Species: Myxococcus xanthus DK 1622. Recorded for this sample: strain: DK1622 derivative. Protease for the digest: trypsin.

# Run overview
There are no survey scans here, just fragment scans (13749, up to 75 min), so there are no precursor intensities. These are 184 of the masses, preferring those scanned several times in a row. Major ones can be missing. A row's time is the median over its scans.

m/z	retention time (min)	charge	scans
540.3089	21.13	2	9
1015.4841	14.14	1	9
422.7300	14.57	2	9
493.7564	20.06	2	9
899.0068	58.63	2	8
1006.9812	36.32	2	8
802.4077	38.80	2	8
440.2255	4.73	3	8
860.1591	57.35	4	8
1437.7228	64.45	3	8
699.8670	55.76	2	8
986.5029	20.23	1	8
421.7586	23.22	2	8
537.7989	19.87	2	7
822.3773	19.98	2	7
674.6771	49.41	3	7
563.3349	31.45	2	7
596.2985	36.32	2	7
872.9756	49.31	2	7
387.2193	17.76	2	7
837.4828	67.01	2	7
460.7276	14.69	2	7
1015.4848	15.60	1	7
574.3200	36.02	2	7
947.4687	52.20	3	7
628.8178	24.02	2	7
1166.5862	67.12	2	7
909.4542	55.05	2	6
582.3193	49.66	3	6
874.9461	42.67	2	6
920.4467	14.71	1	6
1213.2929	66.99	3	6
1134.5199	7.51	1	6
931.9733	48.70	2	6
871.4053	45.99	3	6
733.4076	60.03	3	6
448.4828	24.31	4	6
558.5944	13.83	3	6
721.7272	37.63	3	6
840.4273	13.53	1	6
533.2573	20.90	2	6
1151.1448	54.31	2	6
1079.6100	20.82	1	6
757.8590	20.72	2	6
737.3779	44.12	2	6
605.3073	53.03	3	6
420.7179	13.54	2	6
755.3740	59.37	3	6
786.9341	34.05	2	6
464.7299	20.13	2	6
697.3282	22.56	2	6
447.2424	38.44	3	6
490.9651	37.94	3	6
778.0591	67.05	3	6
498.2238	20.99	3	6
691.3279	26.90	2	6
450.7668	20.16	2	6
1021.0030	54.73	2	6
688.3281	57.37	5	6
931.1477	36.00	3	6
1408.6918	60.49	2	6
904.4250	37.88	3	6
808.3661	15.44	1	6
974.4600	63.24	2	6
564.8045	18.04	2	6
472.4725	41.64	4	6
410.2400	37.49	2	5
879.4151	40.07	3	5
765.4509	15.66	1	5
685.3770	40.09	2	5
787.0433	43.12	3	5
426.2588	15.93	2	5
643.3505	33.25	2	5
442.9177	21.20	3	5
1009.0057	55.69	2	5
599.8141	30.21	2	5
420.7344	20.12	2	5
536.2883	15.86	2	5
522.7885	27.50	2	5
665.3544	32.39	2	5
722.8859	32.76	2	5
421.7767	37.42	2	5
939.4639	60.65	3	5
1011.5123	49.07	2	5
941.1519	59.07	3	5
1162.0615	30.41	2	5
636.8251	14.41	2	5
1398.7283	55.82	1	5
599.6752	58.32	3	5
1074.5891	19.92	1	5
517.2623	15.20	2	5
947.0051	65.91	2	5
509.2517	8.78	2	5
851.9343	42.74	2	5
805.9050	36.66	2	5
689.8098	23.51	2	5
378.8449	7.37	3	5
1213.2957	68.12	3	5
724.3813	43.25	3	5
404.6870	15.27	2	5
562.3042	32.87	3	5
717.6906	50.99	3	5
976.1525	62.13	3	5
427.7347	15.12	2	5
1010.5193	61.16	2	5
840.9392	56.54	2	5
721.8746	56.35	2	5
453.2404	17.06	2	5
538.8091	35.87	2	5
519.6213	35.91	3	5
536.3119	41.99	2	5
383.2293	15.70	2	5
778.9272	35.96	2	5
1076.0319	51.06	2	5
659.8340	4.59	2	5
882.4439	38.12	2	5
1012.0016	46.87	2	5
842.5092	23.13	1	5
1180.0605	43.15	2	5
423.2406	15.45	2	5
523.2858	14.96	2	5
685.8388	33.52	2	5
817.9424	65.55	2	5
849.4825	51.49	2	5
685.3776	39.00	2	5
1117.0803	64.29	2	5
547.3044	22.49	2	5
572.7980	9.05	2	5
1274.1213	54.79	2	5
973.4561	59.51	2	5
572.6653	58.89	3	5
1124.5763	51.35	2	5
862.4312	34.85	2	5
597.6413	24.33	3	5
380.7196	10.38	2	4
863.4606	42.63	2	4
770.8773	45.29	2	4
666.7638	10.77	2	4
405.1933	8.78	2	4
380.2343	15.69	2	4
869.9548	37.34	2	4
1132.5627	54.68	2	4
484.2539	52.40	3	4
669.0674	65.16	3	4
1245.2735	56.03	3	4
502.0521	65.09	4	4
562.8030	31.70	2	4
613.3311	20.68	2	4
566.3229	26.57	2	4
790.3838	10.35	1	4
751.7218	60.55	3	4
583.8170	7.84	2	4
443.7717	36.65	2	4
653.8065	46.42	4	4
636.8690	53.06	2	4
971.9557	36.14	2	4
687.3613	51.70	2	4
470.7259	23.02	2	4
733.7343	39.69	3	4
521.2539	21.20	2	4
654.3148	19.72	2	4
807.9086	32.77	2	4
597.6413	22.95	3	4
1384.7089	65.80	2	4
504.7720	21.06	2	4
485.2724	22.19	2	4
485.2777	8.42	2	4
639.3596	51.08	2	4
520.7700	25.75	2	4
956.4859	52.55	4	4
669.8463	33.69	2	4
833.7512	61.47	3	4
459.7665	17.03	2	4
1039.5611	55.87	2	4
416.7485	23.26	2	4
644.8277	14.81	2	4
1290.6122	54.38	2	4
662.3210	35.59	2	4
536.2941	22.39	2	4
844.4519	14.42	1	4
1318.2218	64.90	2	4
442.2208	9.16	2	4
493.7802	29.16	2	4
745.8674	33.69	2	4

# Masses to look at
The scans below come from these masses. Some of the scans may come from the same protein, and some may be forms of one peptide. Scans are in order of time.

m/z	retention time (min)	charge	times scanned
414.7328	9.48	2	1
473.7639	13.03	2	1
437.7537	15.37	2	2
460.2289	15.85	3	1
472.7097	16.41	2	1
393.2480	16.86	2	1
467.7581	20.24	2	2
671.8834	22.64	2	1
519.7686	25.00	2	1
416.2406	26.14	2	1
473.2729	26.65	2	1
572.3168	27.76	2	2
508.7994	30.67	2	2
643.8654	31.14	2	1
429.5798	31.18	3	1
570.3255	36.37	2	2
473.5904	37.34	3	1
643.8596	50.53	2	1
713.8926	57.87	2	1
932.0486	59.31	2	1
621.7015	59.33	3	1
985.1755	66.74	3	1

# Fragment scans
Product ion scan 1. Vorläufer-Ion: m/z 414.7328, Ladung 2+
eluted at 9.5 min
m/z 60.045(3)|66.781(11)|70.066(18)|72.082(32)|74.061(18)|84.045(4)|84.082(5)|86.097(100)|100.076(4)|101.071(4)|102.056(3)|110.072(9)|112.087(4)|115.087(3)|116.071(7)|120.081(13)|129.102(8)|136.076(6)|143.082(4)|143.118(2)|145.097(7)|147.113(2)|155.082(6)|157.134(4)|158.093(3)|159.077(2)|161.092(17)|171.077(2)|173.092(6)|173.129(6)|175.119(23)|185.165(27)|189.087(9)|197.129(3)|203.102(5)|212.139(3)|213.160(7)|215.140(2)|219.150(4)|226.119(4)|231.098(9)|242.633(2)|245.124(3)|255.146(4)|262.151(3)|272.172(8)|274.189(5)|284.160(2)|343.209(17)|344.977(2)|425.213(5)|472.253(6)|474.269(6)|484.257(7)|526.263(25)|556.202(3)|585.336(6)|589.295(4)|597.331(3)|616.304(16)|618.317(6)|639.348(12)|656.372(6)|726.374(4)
Ions assigned: 175.119: y1+ +R | 343.209: y3+ +PA | 472.253: y4+ +E | 585.336: y5+ +L | 656.372: y6+ +A | 173.092: b2+ +AT | 158.093: y1-NH3+ | 639.348: y6-NH3+ | 155.082: b2-H2O+ | 226.119: b3-H2O+ | 145.097: a2+ | 70.066: imm P | 74.061: imm T | 84.045: imm E-H2O | 86.097: imm L/I | 102.056: imm E | 112.087: imm R-NH3
Leading candidate: ATALEPAR (confidence 98%)

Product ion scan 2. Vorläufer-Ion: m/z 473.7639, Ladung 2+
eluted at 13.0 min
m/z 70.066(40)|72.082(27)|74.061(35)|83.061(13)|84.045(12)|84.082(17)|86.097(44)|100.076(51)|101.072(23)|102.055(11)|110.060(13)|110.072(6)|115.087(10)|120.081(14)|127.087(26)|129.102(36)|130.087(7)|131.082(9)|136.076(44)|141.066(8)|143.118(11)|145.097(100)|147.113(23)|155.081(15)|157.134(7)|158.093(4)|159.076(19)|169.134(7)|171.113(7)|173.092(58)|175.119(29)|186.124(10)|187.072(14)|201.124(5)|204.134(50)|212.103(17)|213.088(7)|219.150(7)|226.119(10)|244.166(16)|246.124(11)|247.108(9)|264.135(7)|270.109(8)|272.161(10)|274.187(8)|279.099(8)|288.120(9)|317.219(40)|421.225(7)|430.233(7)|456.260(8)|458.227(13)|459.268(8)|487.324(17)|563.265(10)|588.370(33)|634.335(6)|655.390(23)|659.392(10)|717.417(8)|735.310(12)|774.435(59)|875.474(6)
Ions assigned: 147.113: y1+ +K | 204.134: y2+ +G | 317.219: y3+ +I | 487.324: y5+ +GI | 244.166: y5++ | 588.370: y6+ +T | 717.417: y7+ +E | 774.435: y8+ +G | 173.092: b2+ +AT | 129.102: y1-H2O+ | 130.087: y1-NH3+ | 186.124: y2-H2O+ | 155.081: b2-H2O+ | 212.103: b3-H2O+ | 145.097: a2+ | 131.082: int(TG-CO) | 141.066: int(TG-H2O) | 143.118: int(GI-CO) | 159.076: int(TG) | 171.113: int(GI) | 187.072: int(GE) | 270.109: int(TGE-H2O) | 272.161: int(TGI) | 288.120: int(TGE) | 74.061: imm T | 84.045: imm E-H2O | 84.082: imm K-NH3 | 86.097: imm L/I | 102.055: imm E
Leading candidate: ATGETGIIGK (confidence 99%)

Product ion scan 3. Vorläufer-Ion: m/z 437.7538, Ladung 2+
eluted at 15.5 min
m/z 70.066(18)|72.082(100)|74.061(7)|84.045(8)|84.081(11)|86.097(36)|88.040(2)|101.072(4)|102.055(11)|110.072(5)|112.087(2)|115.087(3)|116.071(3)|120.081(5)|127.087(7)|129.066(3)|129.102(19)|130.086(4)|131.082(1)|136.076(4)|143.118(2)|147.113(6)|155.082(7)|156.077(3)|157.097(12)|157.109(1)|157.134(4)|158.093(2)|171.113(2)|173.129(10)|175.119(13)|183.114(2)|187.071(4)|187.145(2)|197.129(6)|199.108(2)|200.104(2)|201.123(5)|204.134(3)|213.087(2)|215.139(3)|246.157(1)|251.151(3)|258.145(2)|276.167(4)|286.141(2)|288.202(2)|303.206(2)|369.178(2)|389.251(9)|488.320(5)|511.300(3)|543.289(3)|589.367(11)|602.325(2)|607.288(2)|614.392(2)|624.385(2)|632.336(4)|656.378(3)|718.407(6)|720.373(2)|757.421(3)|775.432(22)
Ions assigned: 175.119: y1+ +R | 276.167: y2+ +T | 389.251: y3+ +L | 488.320: y4+ +V | 589.367: y5+ +T | 718.407: y6+ +E | 775.432: y7+ +G | 157.097: b2+ +VG | 286.141: b3+ +E | 157.109: y1-H2O+ | 158.093: y1-NH3+ | 757.421: y7-H2O+ | 369.178: b4-H2O+ | 129.102: a2+ | 258.145: a3+ | 173.129: int(TV-CO) | 183.114: int(TV-H2O) | 187.071: int(GE) | 187.145: int(LT-CO) | 197.129: int(LT-H2O) | 201.123: int(TV) | 215.139: int(LT) | 72.082: imm V | 74.061: imm T | 84.045: imm E-H2O | 86.097: imm L/I | 102.055: imm E | 112.087: imm R-NH3
Leading candidate: VGETVLTR (confidence 99%)

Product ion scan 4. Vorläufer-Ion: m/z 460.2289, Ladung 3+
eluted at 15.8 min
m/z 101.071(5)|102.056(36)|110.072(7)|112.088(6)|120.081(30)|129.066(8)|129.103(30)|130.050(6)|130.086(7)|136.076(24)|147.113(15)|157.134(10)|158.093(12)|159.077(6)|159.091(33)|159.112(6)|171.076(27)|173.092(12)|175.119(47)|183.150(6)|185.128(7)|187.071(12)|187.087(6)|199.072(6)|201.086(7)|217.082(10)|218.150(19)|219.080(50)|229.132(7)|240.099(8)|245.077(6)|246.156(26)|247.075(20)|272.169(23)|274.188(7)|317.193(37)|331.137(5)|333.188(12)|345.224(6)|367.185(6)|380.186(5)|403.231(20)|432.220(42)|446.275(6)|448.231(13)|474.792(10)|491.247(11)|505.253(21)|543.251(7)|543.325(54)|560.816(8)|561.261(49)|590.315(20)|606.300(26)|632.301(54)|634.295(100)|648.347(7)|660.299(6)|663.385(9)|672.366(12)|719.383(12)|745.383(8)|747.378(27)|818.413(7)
Ions assigned: 175.119: y1+ +R | 246.156: y2+ +A | 317.193: y3+ +A | 432.220: y4+ +D | 561.261: y5+ +E | 632.301: y6+ +A | 745.383: y7+ +L | 448.231: b4+ | 505.253: b5+ +G | 634.295: b6+ +E | 747.378: b7+ +L | 818.413: b8+ +A | 158.093: y1-NH3+ | 229.132: y2-NH3+ | 543.251: y5-H2O+ | 606.300: a6+ | 719.383: a7+ | 101.071: int(AG-CO) | 129.066: int(AG) | 157.134: int(LA-CO) | 159.077: int(GE-CO) | 173.092: int(AE-CO) | 185.128: int(LA) | 187.071: int(GE) | 201.086: int(AE) | 217.082: int(ED-CO) | 245.077: int(ED) | 102.056: imm E | 112.088: imm R-NH3 | 136.076: imm Y
Leading candidate: RAGYGELAEDAAR (confidence 99%)

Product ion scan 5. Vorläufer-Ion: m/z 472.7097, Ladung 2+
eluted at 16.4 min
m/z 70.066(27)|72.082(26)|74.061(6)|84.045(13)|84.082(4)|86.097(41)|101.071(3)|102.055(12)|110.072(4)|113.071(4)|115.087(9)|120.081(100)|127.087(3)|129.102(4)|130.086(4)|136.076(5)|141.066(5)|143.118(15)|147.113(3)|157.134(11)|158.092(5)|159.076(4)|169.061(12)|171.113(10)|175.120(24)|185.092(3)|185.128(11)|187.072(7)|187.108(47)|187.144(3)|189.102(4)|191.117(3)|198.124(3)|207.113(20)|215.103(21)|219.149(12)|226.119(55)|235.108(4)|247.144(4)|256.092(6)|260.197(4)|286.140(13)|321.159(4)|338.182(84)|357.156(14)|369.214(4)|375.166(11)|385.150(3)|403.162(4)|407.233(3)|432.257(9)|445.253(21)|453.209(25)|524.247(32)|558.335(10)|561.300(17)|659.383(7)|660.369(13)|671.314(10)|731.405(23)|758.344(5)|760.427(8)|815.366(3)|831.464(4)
Ions assigned: 175.120: y1+ +R | 338.182: y2+ +Y | 453.209: y3+ +D | 524.247: y4+ +A | 671.314: y5+ +F | 758.344: y6+ +S | 815.366: y7+ +G | 187.072: b2+ +EG | 158.092: y1-NH3+ | 321.159: y2-NH3+ | 169.061: b2-H2O+ | 256.092: b3-H2O+ | 403.162: b4-H2O+ | 102.055: a1+ | 159.076: a2+ | 84.045: imm E-H2O | 120.081: imm F | 136.076: imm Y
Leading candidate: EGSFADYR (confidence 99%)
Probable co-eluting peptide: DVAVESVAR [z=2] - 215.103: b2+ | 286.140: b3+ | 432.257: y4+ | 561.300: y5+ | 660.369: y6+ | 731.405: y7+

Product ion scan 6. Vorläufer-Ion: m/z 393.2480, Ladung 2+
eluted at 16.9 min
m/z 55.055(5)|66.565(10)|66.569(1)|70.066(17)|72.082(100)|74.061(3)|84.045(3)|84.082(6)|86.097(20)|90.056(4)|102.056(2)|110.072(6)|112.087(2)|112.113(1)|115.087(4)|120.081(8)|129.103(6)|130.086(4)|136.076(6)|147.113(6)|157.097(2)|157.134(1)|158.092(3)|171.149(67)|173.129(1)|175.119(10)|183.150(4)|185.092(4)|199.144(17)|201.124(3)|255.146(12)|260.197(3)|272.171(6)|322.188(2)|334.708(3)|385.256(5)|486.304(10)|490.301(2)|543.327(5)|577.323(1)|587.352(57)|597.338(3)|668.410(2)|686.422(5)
Ions assigned: 175.119: y1+ +R | 272.171: y2+ +P | 385.256: y3+ +L | 486.304: y4+ +T | 587.352: y5+ +T | 686.422: y6+ +V | 199.144: b2+ +VV | 158.092: y1-NH3+ | 255.146: y2-NH3+ | 668.410: y6-H2O+ | 334.708: y6-H2O++ | 171.149: a2+ | 173.129: int(VT-CO) | 201.124: int(VT) | 70.066: imm P | 72.082: imm V | 74.061: imm T | 86.097: imm L/I | 112.087: imm R-NH3
Leading candidate: VVTTLPR (confidence 99%)

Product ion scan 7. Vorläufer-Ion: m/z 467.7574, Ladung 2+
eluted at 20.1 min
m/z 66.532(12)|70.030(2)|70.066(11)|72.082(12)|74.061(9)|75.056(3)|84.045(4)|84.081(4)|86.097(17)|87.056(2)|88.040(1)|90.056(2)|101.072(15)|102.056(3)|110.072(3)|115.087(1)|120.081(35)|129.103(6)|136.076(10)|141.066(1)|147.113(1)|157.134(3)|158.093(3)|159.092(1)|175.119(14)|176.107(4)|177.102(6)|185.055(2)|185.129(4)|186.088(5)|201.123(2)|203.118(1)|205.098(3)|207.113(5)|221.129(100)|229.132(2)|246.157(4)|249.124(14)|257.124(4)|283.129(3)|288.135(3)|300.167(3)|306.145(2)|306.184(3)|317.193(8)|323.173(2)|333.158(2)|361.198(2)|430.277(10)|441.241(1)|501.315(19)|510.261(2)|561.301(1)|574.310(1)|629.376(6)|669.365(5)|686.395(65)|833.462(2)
Ions assigned: 175.119: y1+ +R | 246.157: y2+ +A | 317.193: y3+ +A | 430.277: y4+ +L | 501.315: y5+ +A | 629.376: y6+ +Q | 686.395: y7+ +G | 833.462: y8+ +F | 249.124: b2+ +TF | 306.145: b3+ +G | 158.093: y1-NH3+ | 229.132: y2-NH3+ | 300.167: y3-NH3+ | 669.365: y7-NH3+ | 288.135: b3-H2O+ | 74.061: a1+ | 221.129: a2+ | 157.134: int(AL-CO) | 177.102: int(FG-CO) | 185.129: int(AL) | 186.088: int(GQ) | 205.098: int(FG) | 257.124: int(GQA) | 333.158: int(FGQ) | 84.045: imm Q-NH3 | 86.097: imm L/I | 101.072: imm Q | 120.081: imm F
Leading candidate: TFGQALAAR (confidence 99%)

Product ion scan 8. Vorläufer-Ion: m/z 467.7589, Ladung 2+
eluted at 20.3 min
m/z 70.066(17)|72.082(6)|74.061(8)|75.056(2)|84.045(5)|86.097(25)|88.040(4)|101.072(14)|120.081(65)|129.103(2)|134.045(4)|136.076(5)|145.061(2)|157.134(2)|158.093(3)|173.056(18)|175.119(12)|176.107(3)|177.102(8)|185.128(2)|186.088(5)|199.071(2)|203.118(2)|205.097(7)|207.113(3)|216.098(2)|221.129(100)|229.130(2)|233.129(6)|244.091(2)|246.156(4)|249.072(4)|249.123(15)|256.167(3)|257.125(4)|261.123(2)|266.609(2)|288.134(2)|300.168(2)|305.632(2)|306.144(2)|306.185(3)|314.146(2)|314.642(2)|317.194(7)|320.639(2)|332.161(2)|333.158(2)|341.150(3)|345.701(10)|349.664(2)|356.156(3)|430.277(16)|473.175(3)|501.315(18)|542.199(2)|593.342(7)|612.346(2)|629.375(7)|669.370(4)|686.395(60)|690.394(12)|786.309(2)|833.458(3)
Same precursor as scan 7 and at about the same time. Recurring here: that scan's y1+, y2+, y3+, y4+, y5+, y6+, y7+ and y8+.
Ions assigned: 175.119: y1+ +R | 246.156: y2+ +A | 317.194: y3+ +A | 430.277: y4+ +L | 501.315: y5+ +A | 629.375: y6+ +Q | 686.395: y7+ +G | 833.458: y8+ +F | 249.123: b2+ +TF | 306.144: b3+ +G | 158.093: y1-NH3+ | 229.130: y2-NH3+ | 300.168: y3-NH3+ | 612.346: y6-NH3+ | 669.370: y7-NH3+ | 288.134: b3-H2O+ | 74.061: a1+ | 221.129: a2+ | 157.134: int(AL-CO) | 177.102: int(FG-CO) | 185.128: int(AL) | 186.088: int(GQ) | 205.097: int(FG) | 256.167: int(ALA) | 257.125: int(GQA) | 333.158: int(FGQ) | 84.045: imm Q-NH3 | 86.097: imm L/I | 101.072: imm Q | 120.081: imm F
Leading candidate: TFGQALAAR (confidence 99%)

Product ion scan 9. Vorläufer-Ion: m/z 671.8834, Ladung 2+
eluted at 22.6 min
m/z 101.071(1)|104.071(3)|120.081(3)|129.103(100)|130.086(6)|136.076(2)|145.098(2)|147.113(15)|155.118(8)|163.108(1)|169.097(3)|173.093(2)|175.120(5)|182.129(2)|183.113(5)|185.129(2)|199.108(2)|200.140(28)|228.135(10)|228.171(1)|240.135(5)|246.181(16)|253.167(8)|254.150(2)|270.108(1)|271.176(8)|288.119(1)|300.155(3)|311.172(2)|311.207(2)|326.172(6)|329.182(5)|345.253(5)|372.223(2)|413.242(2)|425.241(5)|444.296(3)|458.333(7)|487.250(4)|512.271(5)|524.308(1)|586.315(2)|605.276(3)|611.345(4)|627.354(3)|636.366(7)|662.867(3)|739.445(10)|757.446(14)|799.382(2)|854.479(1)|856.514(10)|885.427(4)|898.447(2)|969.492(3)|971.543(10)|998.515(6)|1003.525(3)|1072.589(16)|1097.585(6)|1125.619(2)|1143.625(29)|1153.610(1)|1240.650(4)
Ions assigned: 147.113: y1+ +K | 246.181: y2+ +V | 345.253: y3+ +V | 458.333: y4+ +L | 757.446: y7+ +SPD | 856.514: y8+ +V | 971.543: y9+ +D | 1072.589: y10+ +T | 1143.625: y11+ +A | 636.366: y12++ +K | 200.140: b2+ +AK | 271.176: b3+ +A | 372.223: b4+ +T | 487.250: b5+ +D | 586.315: b6+ +V | 885.427: b9+ +SPD | 998.515: b10+ +L | 1097.585: b11+ +V | 129.103: y1-H2O+ | 130.086: y1-NH3+ | 228.171: y2-H2O+ | 1125.619: y11-H2O+ | 627.354: y12-H2O++ | 182.129: b2-H2O+ | 183.113: b2-NH3+ | 253.167: b3-H2O+ | 254.150: b3-NH3+ | 145.098: int(AT-CO) | 173.093: int(AT) | 270.108: int(ATD-H2O) | 288.119: int(ATD) | 326.172: int(PDL) | 425.241: int(PDLV) | 524.308: int(PDLVV)
Leading candidate: AKATDVSPDLVVK (confidence 99%)

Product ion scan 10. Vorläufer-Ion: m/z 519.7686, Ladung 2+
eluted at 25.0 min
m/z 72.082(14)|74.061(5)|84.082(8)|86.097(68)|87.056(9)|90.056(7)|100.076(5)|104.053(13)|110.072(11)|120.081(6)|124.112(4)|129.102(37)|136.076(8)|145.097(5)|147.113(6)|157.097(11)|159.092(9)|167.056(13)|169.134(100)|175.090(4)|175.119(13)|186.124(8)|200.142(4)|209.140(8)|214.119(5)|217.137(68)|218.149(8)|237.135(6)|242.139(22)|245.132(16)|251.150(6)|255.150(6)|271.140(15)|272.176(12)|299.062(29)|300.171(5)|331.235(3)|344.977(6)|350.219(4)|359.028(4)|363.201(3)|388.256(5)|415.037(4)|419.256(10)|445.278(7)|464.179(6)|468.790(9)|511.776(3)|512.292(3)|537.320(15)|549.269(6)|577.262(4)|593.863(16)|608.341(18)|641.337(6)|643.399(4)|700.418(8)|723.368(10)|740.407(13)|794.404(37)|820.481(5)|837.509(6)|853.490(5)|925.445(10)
Ions assigned: 147.113: y1+ +K | 218.149: y2+ +A | 331.235: y3+ +I | 388.256: y4+ +G | 445.278: y5+ +G | 608.341: y6+ +Y | 723.368: y7+ +D | 794.404: y8+ +A | 925.445: y9+ +M | 245.132: b2+ +LM | 129.102: y1-H2O+ | 200.142: y2-H2O+ | 217.137: a2+ | 84.082: imm K-NH3 | 86.097: imm L/I | 104.053: imm M | 136.076: imm Y
Leading candidate: LMADYGGIAK (confidence 99%)
Probable co-eluting peptide: WLVETVHR [z=2] - 175.119: y1+ | 300.171: b2+ | 512.292: y4+ | 641.337: y5+ | 740.407: y6+ | 853.490: y7+

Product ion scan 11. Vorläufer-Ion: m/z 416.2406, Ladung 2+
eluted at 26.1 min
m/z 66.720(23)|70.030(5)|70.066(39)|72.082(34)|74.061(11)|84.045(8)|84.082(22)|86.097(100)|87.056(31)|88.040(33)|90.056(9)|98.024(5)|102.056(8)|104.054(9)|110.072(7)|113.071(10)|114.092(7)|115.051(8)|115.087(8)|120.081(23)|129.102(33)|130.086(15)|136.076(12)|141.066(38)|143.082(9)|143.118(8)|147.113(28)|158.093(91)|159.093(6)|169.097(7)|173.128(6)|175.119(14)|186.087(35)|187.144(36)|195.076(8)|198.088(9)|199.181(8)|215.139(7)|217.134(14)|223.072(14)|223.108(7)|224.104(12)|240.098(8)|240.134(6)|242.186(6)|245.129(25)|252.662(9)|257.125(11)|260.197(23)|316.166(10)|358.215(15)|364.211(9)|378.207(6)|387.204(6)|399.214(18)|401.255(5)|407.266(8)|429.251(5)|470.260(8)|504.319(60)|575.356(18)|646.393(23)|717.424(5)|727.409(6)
Ions assigned: 147.113: y1+ +K | 260.197: y2+ +L | 407.266: y3+ +F | 504.319: y4+ +P | 252.662: y4++ | 575.356: y5+ +A | 646.393: y6+ +A | 717.424: y7+ +A | 186.087: b2+ +NA | 257.125: b3+ +A | 129.102: y1-H2O+ | 130.086: y1-NH3+ | 242.186: y2-H2O+ | 240.098: b3-NH3+ | 87.056: a1+ | 158.093: a2+ | 115.087: int(AA-CO) | 143.082: int(AA) | 169.097: int(AP) | 217.134: int(PF-CO) | 240.134: int(AAP) | 245.129: int(PF) | 316.166: int(APF) | 358.215: int(PFL) | 387.204: int(AAPF) | 429.251: int(APFL) | 70.066: imm P | 84.082: imm K-NH3 | 86.097: imm L/I | 120.081: imm F
Leading candidate: NAAAPFLK (confidence 99%)

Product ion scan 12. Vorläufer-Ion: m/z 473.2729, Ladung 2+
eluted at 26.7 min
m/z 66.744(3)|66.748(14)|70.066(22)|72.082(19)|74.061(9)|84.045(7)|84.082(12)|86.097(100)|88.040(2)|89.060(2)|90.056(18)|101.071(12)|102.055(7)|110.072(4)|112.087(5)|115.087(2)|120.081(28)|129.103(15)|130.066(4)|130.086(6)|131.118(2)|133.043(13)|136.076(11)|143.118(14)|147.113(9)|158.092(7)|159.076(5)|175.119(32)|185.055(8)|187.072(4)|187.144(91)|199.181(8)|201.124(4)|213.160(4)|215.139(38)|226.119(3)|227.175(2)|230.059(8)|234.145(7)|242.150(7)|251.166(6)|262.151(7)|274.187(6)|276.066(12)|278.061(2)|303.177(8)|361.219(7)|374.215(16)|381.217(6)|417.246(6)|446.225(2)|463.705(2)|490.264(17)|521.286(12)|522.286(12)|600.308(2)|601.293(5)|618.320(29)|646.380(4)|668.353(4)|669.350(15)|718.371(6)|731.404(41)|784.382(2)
Ions assigned: 175.119: y1+ +R | 262.151: y2+ +S | 361.219: y3+ +V | 490.264: y4+ +E | 618.320: y5+ +Q | 731.404: y6+ +L | 215.139: b2+ +TL | 158.092: y1-NH3+ | 600.308: y5-H2O+ | 601.293: y5-NH3+ | 74.061: a1+ | 187.144: a2+ | 199.181: int(LL-CO) | 227.175: int(LL) | 242.150: int(LQ) | 72.082: imm V | 84.045: imm E-H2O | 86.097: imm L/I | 101.071: imm Q | 102.055: imm E | 112.087: imm R-NH3
Leading candidate: TLLQEVSR (confidence 99%)

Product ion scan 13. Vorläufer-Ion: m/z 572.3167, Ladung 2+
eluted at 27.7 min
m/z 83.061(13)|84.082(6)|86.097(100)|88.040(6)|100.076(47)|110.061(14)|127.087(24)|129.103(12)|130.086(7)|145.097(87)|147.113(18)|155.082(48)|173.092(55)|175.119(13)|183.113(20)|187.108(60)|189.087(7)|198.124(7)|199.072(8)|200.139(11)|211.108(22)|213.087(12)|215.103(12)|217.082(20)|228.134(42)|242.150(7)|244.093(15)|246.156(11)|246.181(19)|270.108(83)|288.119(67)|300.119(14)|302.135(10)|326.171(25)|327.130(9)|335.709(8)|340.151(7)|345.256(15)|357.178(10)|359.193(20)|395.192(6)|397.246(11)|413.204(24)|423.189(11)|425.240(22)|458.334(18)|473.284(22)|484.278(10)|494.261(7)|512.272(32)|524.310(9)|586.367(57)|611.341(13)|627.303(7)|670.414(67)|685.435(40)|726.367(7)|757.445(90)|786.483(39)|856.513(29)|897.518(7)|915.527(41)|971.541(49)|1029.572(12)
Against scan 9, this peptide measures about 199.13 Da lighter. Recurring here: scan 9's y1+, y2+, y4+, y7+, y8+ and y9+. Moved by the same mass: that scan's b4+ to 173.092 (b2+ here), b5+ to 288.119 (b3+ here).
Ions assigned: 147.113: y1+ +K | 246.181: y2+ +V | 458.334: y4+ +LV | 670.414: y6+ +PD | 335.709: y6++ | 757.445: y7+ +S | 856.513: y8+ +V | 971.541: y9+ +D | 173.092: b2+ +AT | 288.119: b3+ +D | 129.103: y1-H2O+ | 130.086: y1-NH3+ | 155.082: b2-H2O+ | 270.108: b3-H2O+ | 145.097: a2+ | 187.108: int(VS) | 189.087: int(TD-CO) | 199.072: int(TD-H2O) | 213.087: int(PD) | 215.103: int(DV) | 217.082: int(TD) | 300.119: int(SPD) | 302.135: int(DVS) | 326.171: int(PDL) | 413.204: int(SPDL) | 425.240: int(PDLV) | 524.310: int(PDLVV) | 84.082: imm K-NH3 | 86.097: imm L/I | 88.040: imm D
Leading candidate: ATDVSPDLVVK (confidence 99%)
Probable co-eluting peptide: LNETVIQVAR [z=2] - 175.119: y1+ | 228.134: b2+ | 246.156: y2+ | 357.178: b3+ | 473.284: y4+ | 586.367: y5+ | 685.435: y6+ | 786.483: y7+ | 915.527: y8+ | 1029.572: y9+

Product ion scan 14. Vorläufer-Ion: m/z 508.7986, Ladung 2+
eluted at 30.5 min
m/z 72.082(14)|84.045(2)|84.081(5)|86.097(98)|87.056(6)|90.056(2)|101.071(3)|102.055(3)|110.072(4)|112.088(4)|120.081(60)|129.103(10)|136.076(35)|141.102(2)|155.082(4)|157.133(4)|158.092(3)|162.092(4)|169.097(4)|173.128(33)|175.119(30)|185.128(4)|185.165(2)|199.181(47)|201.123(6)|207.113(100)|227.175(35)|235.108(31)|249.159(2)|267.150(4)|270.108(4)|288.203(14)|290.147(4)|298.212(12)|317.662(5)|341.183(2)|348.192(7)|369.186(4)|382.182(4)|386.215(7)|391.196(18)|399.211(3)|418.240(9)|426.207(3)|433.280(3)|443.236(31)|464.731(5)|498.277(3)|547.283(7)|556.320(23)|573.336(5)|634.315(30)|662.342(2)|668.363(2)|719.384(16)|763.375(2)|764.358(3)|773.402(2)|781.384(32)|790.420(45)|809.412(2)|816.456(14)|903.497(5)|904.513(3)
Ions assigned: 175.119: y1+ +R | 386.215: y4+ +PGG | 443.236: y5+ +G | 556.320: y6+ +L | 719.384: y7+ +Y | 790.420: y8+ +A | 903.497: y9+ +L | 227.175: b2+ +IL | 298.212: b3+ +A | 158.092: y1-NH3+ | 369.186: y4-NH3+ | 426.207: y5-NH3+ | 199.181: a2+ | 155.082: int(GP) | 157.133: int(LA-CO) | 185.128: int(LA) | 207.113: int(AY-CO) | 235.108: int(AY) | 348.192: int(LAY) | 86.097: imm L/I | 112.088: imm R-NH3 | 136.076: imm Y
Leading candidate: ILAYLGPGGR (confidence 99%)

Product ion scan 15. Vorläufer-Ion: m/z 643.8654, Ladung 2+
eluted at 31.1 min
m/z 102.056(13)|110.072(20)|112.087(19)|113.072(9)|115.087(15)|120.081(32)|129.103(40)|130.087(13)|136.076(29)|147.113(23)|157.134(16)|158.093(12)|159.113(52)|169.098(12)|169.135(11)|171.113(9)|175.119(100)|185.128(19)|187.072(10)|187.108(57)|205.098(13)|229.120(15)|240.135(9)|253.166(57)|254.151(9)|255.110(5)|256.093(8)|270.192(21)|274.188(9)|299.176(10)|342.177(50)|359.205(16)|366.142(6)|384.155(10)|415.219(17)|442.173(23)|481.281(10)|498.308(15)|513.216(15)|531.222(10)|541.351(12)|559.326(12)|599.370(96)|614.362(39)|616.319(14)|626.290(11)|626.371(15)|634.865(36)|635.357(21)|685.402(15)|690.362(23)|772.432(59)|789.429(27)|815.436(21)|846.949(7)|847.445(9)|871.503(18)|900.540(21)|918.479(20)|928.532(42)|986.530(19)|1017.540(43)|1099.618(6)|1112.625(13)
Ions assigned: 175.119: y1+ +R | 359.205: y3+ +PS | 559.326: y5+ +SL | 690.362: y6+ +M | 789.429: y7+ +V | 918.479: y8+ +E | 1017.540: y9+ +V | 270.192: b2+ +LR | 498.308: b4+ +VE | 815.436: b7+ +VMS | 928.532: b8+ +L | 1112.625: b10+ +PS | 158.093: y1-NH3+ | 342.177: y3-NH3+ | 253.166: b2-NH3+ | 481.281: b4-NH3+ | 900.540: a8+ | 634.865: precursor-H2O++ | 635.357: precursor-NH3++ | 102.056: imm E | 112.087: imm R-NH3
Leading candidate: LRVEVMSLPSR (confidence 90%); else LRVEVM[Oxidation]ALPSR (confidence 5%)
More than one peptide fits the precursor and some of the fragments.

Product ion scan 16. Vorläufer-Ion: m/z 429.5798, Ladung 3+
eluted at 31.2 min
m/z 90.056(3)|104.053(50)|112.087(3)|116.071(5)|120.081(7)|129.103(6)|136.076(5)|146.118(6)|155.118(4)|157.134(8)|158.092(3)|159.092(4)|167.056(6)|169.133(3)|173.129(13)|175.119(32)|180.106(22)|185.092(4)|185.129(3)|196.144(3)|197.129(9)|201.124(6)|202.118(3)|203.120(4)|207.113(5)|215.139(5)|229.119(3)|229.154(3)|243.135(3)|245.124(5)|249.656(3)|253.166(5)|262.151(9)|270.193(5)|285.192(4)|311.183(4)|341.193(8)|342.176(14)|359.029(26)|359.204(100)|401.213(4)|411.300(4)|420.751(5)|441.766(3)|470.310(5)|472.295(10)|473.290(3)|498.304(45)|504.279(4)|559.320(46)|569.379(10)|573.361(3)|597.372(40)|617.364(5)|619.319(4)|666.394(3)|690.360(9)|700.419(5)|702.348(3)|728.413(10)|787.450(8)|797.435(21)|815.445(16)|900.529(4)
The same neutral mass as scan 15, at another charge and at about the same time. Recurring here: scan 15's b2+, b4+, b7+, y1+, y3+, y5+ and y6+.
Ions assigned: 175.119: y1+ +R | 262.151: y2+ +S | 359.204: y3+ +P | 180.106: y3++ | 559.320: y5+ +SL | 690.360: y6+ +M | 270.193: b2+ +LR | 498.304: b4+ +VE | 249.656: b4++ | 597.372: b5+ +V | 728.413: b6+ +M | 815.445: b7+ +S | 158.092: y1-NH3+ | 245.124: y2-NH3+ | 341.193: y3-H2O+ | 342.176: y3-NH3+ | 253.166: b2-NH3+ | 797.435: b7-H2O+ | 470.310: a4+ | 569.379: a5+ | 700.419: a6+ | 787.450: a7+ | 173.129: int(SL-CO) | 185.092: int(PS) | 201.124: int(SL) | 229.119: int(VE) | 104.053: imm M | 112.087: imm R-NH3
Leading candidate: LRVEVMSLPSR (confidence 99%)

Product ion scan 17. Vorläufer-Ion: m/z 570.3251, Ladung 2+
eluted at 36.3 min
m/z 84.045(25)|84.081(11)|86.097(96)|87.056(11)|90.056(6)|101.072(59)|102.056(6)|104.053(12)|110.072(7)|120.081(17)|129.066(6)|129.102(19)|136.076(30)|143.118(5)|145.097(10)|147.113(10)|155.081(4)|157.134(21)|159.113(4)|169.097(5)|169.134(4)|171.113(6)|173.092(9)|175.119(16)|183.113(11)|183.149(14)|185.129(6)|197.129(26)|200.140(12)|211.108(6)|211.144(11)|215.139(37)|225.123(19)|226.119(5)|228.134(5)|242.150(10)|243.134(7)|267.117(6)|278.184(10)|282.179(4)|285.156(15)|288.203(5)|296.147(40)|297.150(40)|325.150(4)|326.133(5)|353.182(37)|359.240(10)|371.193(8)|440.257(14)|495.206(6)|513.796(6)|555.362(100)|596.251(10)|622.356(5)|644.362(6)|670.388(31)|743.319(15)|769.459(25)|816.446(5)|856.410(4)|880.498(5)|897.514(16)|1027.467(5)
Ions assigned: 175.119: y1+ +R | 288.203: y2+ +L | 359.240: y3+ +A | 555.362: y5+ +PV | 278.184: y5++ | 670.388: y6+ +D | 769.459: y7+ +V | 897.514: y8+ +Q | 243.134: b2+ +EL | 371.193: b3+ +Q | 880.498: y8-NH3+ | 440.257: y8-H2O++ | 225.123: b2-H2O+ | 353.182: b3-H2O+ | 102.056: a1+ | 215.139: a2+ | 143.118: int(VA-CO) | 157.134: int(AL-CO) | 169.134: int(PV-CO) | 171.113: int(VA) | 185.129: int(AL) | 197.129: int(PV) | 200.140: int(QV-CO) | 228.134: int(QV) | 242.150: int(LQ) | 84.045: imm E-H2O | 86.097: imm L/I | 101.072: imm Q
Leading candidate: ELQVDPVALR (confidence 99%)

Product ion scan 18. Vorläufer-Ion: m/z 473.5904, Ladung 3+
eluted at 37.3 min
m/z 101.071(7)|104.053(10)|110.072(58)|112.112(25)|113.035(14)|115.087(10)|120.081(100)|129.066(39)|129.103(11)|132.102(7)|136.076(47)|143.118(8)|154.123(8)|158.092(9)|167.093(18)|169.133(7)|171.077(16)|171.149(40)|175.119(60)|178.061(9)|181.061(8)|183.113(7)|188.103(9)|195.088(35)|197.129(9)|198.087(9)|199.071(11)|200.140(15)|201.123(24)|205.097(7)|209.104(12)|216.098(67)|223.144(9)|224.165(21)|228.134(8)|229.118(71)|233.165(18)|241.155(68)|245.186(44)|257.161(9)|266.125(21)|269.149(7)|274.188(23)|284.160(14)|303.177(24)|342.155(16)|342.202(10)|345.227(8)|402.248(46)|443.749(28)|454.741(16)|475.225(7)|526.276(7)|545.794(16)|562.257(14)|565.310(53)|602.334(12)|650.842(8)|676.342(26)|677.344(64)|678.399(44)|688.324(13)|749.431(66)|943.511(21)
Ions assigned: 175.119: y1+ +R | 274.188: y2+ +V | 345.227: y3+ +A | 402.248: y4+ +G | 565.310: y5+ +Y | 678.399: y6+ +L | 749.431: y7+ +A | 443.749: y8++ +H | 943.511: y9+ +G | 545.794: y10++ +F | 602.334: y11++ +L | 216.098: b2+ +TN | 158.092: y1-NH3+ | 257.161: y2-NH3+ | 650.842: y12-NH3++ | 198.087: b2-H2O+ | 199.071: b2-NH3+ | 188.103: a2+ | 101.071: int(GA-CO) | 129.066: int(GA) | 167.093: int(GH-CO) | 195.088: int(GH) | 200.140: int(NL-CO) | 205.097: int(FG) | 209.104: int(HA) | 228.134: int(NL) | 266.125: int(GHA) | 342.155: int(FGH) | 110.072: imm H | 120.081: imm F | 136.076: imm Y
Leading candidate: TNLFGHALYGAVR (confidence 99%)

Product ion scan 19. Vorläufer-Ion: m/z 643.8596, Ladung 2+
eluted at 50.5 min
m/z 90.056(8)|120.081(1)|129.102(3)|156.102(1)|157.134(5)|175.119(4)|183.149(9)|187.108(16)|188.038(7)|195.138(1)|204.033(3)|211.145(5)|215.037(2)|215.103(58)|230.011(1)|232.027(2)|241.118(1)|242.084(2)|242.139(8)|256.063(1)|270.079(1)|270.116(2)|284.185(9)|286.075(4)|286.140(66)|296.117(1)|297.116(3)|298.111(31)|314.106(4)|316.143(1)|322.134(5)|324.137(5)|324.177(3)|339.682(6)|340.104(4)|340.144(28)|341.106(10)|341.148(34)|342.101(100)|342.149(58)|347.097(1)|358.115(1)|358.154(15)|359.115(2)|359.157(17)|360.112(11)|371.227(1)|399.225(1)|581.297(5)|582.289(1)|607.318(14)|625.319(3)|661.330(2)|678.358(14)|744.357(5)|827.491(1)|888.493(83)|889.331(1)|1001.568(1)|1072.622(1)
Ions assigned: 175.119: y1+ +R | 581.297: y5+ | 678.358: y6+ +P | 339.682: y6++ | 888.493: y8+ +PI | 1001.568: y9+ +I | 1072.622: y10+ +A | 215.103: b2+ +DV | 286.140: b3+ +A | 399.225: b4+ +I | 661.330: y6-NH3+ | 187.108: a2+ | 371.227: a4+ | 120.081: imm F
Leading candidate: DVAIPIPTASFR (confidence 99%)

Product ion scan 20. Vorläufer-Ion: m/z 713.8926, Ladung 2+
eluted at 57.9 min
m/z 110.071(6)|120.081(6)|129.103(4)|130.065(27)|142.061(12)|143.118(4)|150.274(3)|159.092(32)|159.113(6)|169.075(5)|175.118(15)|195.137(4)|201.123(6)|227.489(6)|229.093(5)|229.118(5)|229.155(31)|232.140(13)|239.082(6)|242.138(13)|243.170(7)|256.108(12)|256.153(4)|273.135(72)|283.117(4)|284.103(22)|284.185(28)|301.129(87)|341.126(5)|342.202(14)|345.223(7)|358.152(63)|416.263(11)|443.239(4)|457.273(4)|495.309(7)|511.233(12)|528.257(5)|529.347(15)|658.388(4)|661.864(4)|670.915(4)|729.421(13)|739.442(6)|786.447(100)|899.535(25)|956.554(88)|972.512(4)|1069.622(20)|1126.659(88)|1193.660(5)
Ions assigned: 175.118: y1+ +R | 232.140: y2+ +G | 345.223: y3+ +L | 416.263: y4+ +A | 529.347: y5+ +L | 658.388: y6+ +E | 729.421: y7+ +A | 786.447: y8+ +G | 899.535: y9+ +I | 956.554: y10+ +G | 1126.659: y12+ +GL | 301.129: b2+ +NW | 358.152: b3+ +G | 528.257: b5+ +LG | 283.117: b2-H2O+ | 284.103: b2-NH3+ | 341.126: b3-NH3+ | 511.233: b5-NH3+ | 273.135: a2+ | 159.092: imm W
Leading candidate: NWGLGIGAELALGR (confidence 99%)

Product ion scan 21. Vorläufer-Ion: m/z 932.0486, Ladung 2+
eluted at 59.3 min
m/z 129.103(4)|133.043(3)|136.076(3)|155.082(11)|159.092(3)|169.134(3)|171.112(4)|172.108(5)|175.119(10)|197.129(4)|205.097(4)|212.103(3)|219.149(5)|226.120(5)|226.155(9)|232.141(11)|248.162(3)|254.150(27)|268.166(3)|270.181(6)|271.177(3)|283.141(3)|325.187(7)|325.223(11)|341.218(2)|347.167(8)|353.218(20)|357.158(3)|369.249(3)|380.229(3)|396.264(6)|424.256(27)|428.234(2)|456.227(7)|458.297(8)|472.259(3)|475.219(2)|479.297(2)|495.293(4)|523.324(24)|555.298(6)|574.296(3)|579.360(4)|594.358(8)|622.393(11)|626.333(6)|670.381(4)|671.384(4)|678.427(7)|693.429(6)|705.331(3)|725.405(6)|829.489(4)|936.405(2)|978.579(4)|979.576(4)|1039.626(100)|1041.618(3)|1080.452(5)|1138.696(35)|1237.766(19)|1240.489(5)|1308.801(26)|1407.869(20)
Ions assigned: 175.119: y1+ +R | 829.489: y9+ | 1039.626: y11+ +PL | 1138.696: y12+ +V | 1237.766: y13+ +V | 1308.801: y14+ +A | 1407.869: y15+ +V | 357.158: b4+ | 456.227: b5+ +V | 555.298: b6+ +V | 626.333: b7+ +A | 725.405: b8+ +V | 428.234: a5+ | 155.082: int(PG) | 169.134: int(VP-CO) | 171.112: int(VA) | 197.129: int(VP) | 254.150: int(PGV) | 268.166: int(PLG) | 270.181: int(VVA) | 341.218: int(AVVA) | 353.218: int(PGVV) | 369.249: int(VVAV) | 424.256: int(PGVVA) | 523.324: int(PGVVAV)
Leading candidate: AMPGVVAVVPLGTGVAVVAR (confidence 90%)

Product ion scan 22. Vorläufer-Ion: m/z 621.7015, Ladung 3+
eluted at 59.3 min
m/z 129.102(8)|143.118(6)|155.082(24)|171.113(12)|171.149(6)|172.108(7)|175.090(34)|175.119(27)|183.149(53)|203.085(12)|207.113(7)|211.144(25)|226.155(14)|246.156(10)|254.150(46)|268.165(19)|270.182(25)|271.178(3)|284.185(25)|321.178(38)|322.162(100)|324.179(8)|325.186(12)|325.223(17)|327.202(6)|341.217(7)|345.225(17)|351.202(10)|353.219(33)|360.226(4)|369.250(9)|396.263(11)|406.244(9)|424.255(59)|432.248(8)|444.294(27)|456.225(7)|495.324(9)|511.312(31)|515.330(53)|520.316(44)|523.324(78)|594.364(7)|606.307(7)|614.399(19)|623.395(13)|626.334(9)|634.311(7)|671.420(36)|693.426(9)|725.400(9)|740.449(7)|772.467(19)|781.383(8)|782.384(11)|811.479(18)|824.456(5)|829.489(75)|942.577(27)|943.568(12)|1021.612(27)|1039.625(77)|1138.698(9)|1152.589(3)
The same neutral mass as scan 21, at another charge and at about the same time. Recurring here: scan 21's b5+, b7+, b8+, y1+, y9+, y11+ and y12+.
Ions assigned: 175.119: y1+ +R | 246.156: y2+ +A | 345.225: y3+ +V | 444.294: y4+ +V | 515.330: y5+ +A | 614.399: y6+ +V | 671.420: y7+ +G | 772.467: y8+ +T | 829.489: y9+ +G | 942.577: y10+ +L | 1039.625: y11+ +P | 520.316: y11++ | 1138.698: y12+ +V | 203.085: b2+ +AM | 456.225: b5+ +PGV | 626.334: b7+ +VA | 725.400: b8+ +V | 811.479: y9-H2O+ | 406.244: y9-H2O++ | 1021.612: y11-H2O+ | 511.312: y11-H2O++ | 175.090: a2+ | 143.118: int(VA-CO) | 155.082: int(PG) | 171.113: int(VA) | 183.149: int(PL-CO) | 211.144: int(PL) | 254.150: int(PGV) | 268.165: int(PLG) | 270.182: int(VVA) | 327.202: int(GVVA) | 341.217: int(AVVA) | 353.219: int(PGVV) | 369.250: int(VVAV) | 424.255: int(PGVVA) | 523.324: int(PGVVAV)
Leading candidate: AMPGVVAVVPLGTGVAVVAR (confidence 99%)

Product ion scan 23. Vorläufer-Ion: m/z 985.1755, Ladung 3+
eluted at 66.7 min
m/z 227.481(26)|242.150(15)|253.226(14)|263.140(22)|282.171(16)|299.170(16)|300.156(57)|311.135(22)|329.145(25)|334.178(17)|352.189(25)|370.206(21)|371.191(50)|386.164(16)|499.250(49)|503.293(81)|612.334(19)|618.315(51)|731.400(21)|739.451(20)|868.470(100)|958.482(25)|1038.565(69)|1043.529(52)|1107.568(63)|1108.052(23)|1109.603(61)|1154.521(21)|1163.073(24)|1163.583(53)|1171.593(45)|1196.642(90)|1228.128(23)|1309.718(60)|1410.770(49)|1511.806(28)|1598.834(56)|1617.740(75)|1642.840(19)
Ions assigned: 503.293: y5+ | 618.315: y6+ +D | 731.400: y7+ +I | 868.470: y8+ +H | 1109.603: y11+ +AGI | 1196.642: y12+ +S | 1309.718: y13+ +L | 1410.770: y14+ +T | 1511.806: y15+ +T | 1598.834: y16+ +S | 958.482: y19++ +DAM | 1043.529: y21++ +AV | 1107.568: y23++ +GA | 1171.593: y24++ +Q | 1228.128: y25++ +L | 300.156: b3+ +GIE | 371.191: b4+ +A | 499.250: b5+ +Q | 612.334: b6+ +L | 1038.565: b11+ | 1163.073: y24-NH3++ | 242.150: int(QL) | 299.170: int(LQG) | 311.135: int(EAQ-H2O) | 329.145: int(EAQ) | 370.206: int(QLQ) | 1163.583: y24-NH3++ isotope
Leading candidate: GIEAQLQGAAVDAMSTTLSAGIHIDAGTVR (confidence 99%)

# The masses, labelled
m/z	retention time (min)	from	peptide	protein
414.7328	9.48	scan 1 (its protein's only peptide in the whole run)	ATALEPAR	Tetratricopeptide repeat protein (Q1D745) (rests on one peptide)
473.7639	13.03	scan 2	ATGETGIIGK	bacN
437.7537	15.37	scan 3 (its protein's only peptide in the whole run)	VGETVLTR	Lipoprotein (Q1CXN5) (rests on one peptide)
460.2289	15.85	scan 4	RAGYGELAEDAAR	iorB
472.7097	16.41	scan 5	EGSFADYR	iorB
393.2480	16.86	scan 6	VVTTLPR	iorB
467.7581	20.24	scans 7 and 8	TFGQALAAR	iorB
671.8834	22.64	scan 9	AKATDVSPDLVVK	Outer membrane protein beta-barrel domain-containing protein (Q1DDT8)
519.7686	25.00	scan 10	LMADYGGIAK	NADH dehydrogenase I, M subunit (Q1DDD2)
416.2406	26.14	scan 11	NAAAPFLK	Peptidase, M16 (Pitrilysin) family (Q1DAK2)
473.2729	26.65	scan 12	TLLQEVSR	Peptidase, M16 (Pitrilysin) family (Q1DAK2)
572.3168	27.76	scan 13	ATDVSPDLVVK	Outer membrane protein beta-barrel domain-containing protein (Q1DDT8)
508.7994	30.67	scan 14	ILAYLGPGGR	iorB
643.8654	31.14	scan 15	LRVEVMSLPSR	NADH dehydrogenase I, M subunit (Q1DDD2)
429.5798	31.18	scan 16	LRVEVMSLPSR	NADH dehydrogenase I, M subunit (Q1DDD2)
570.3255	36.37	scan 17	ELQVDPVALR	iorB
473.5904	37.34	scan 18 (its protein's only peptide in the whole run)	TNLFGHALYGAVR	thrB (rests on one peptide)
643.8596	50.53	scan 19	DVAIPIPTASFR	iorB
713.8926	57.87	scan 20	NWGLGIGAELALGR	Outer membrane protein beta-barrel domain-containing protein (Q1DDT8)
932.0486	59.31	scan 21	AMPGVVAVVPLGTGVAVVAR	iorB
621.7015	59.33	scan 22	AMPGVVAVVPLGTGVAVVAR	iorB
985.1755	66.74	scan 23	GIEAQLQGAAVDAMSTTLSAGIHIDAGTVR	iorB

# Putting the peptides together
- Scans 4, 5, 6, 7, 8, 14, 17, 19, 21, 22 and 23: 9 peptides of Isoquinoline 1-oxidoreductase, beta subunit (iorB, Q1DBH1). These scans cover residues 68-74, 169-181, 253-281, 437-446, 505-516, 537-546 and 622-659 of its 718 residues.
- Scans 9, 13 and 20: 3 peptides of Outer membrane protein beta-barrel domain-containing protein (MXAN_0924, Q1DDT8). These scans cover residues 52-64 and 174-187 of its 211 residues.
- Scans 10, 15 and 16: 2 peptides of NADH dehydrogenase I, M subunit (MXAN_1081, Q1DDD2). These scans cover residues 390-399 and 544-554 of its 577 residues.
- Scans 11 and 12: 2 peptides of Peptidase, M16 (Pitrilysin) family (MXAN_2092, Q1DAK2). These scans cover residues 163-170 and 354-361 of its 454 residues.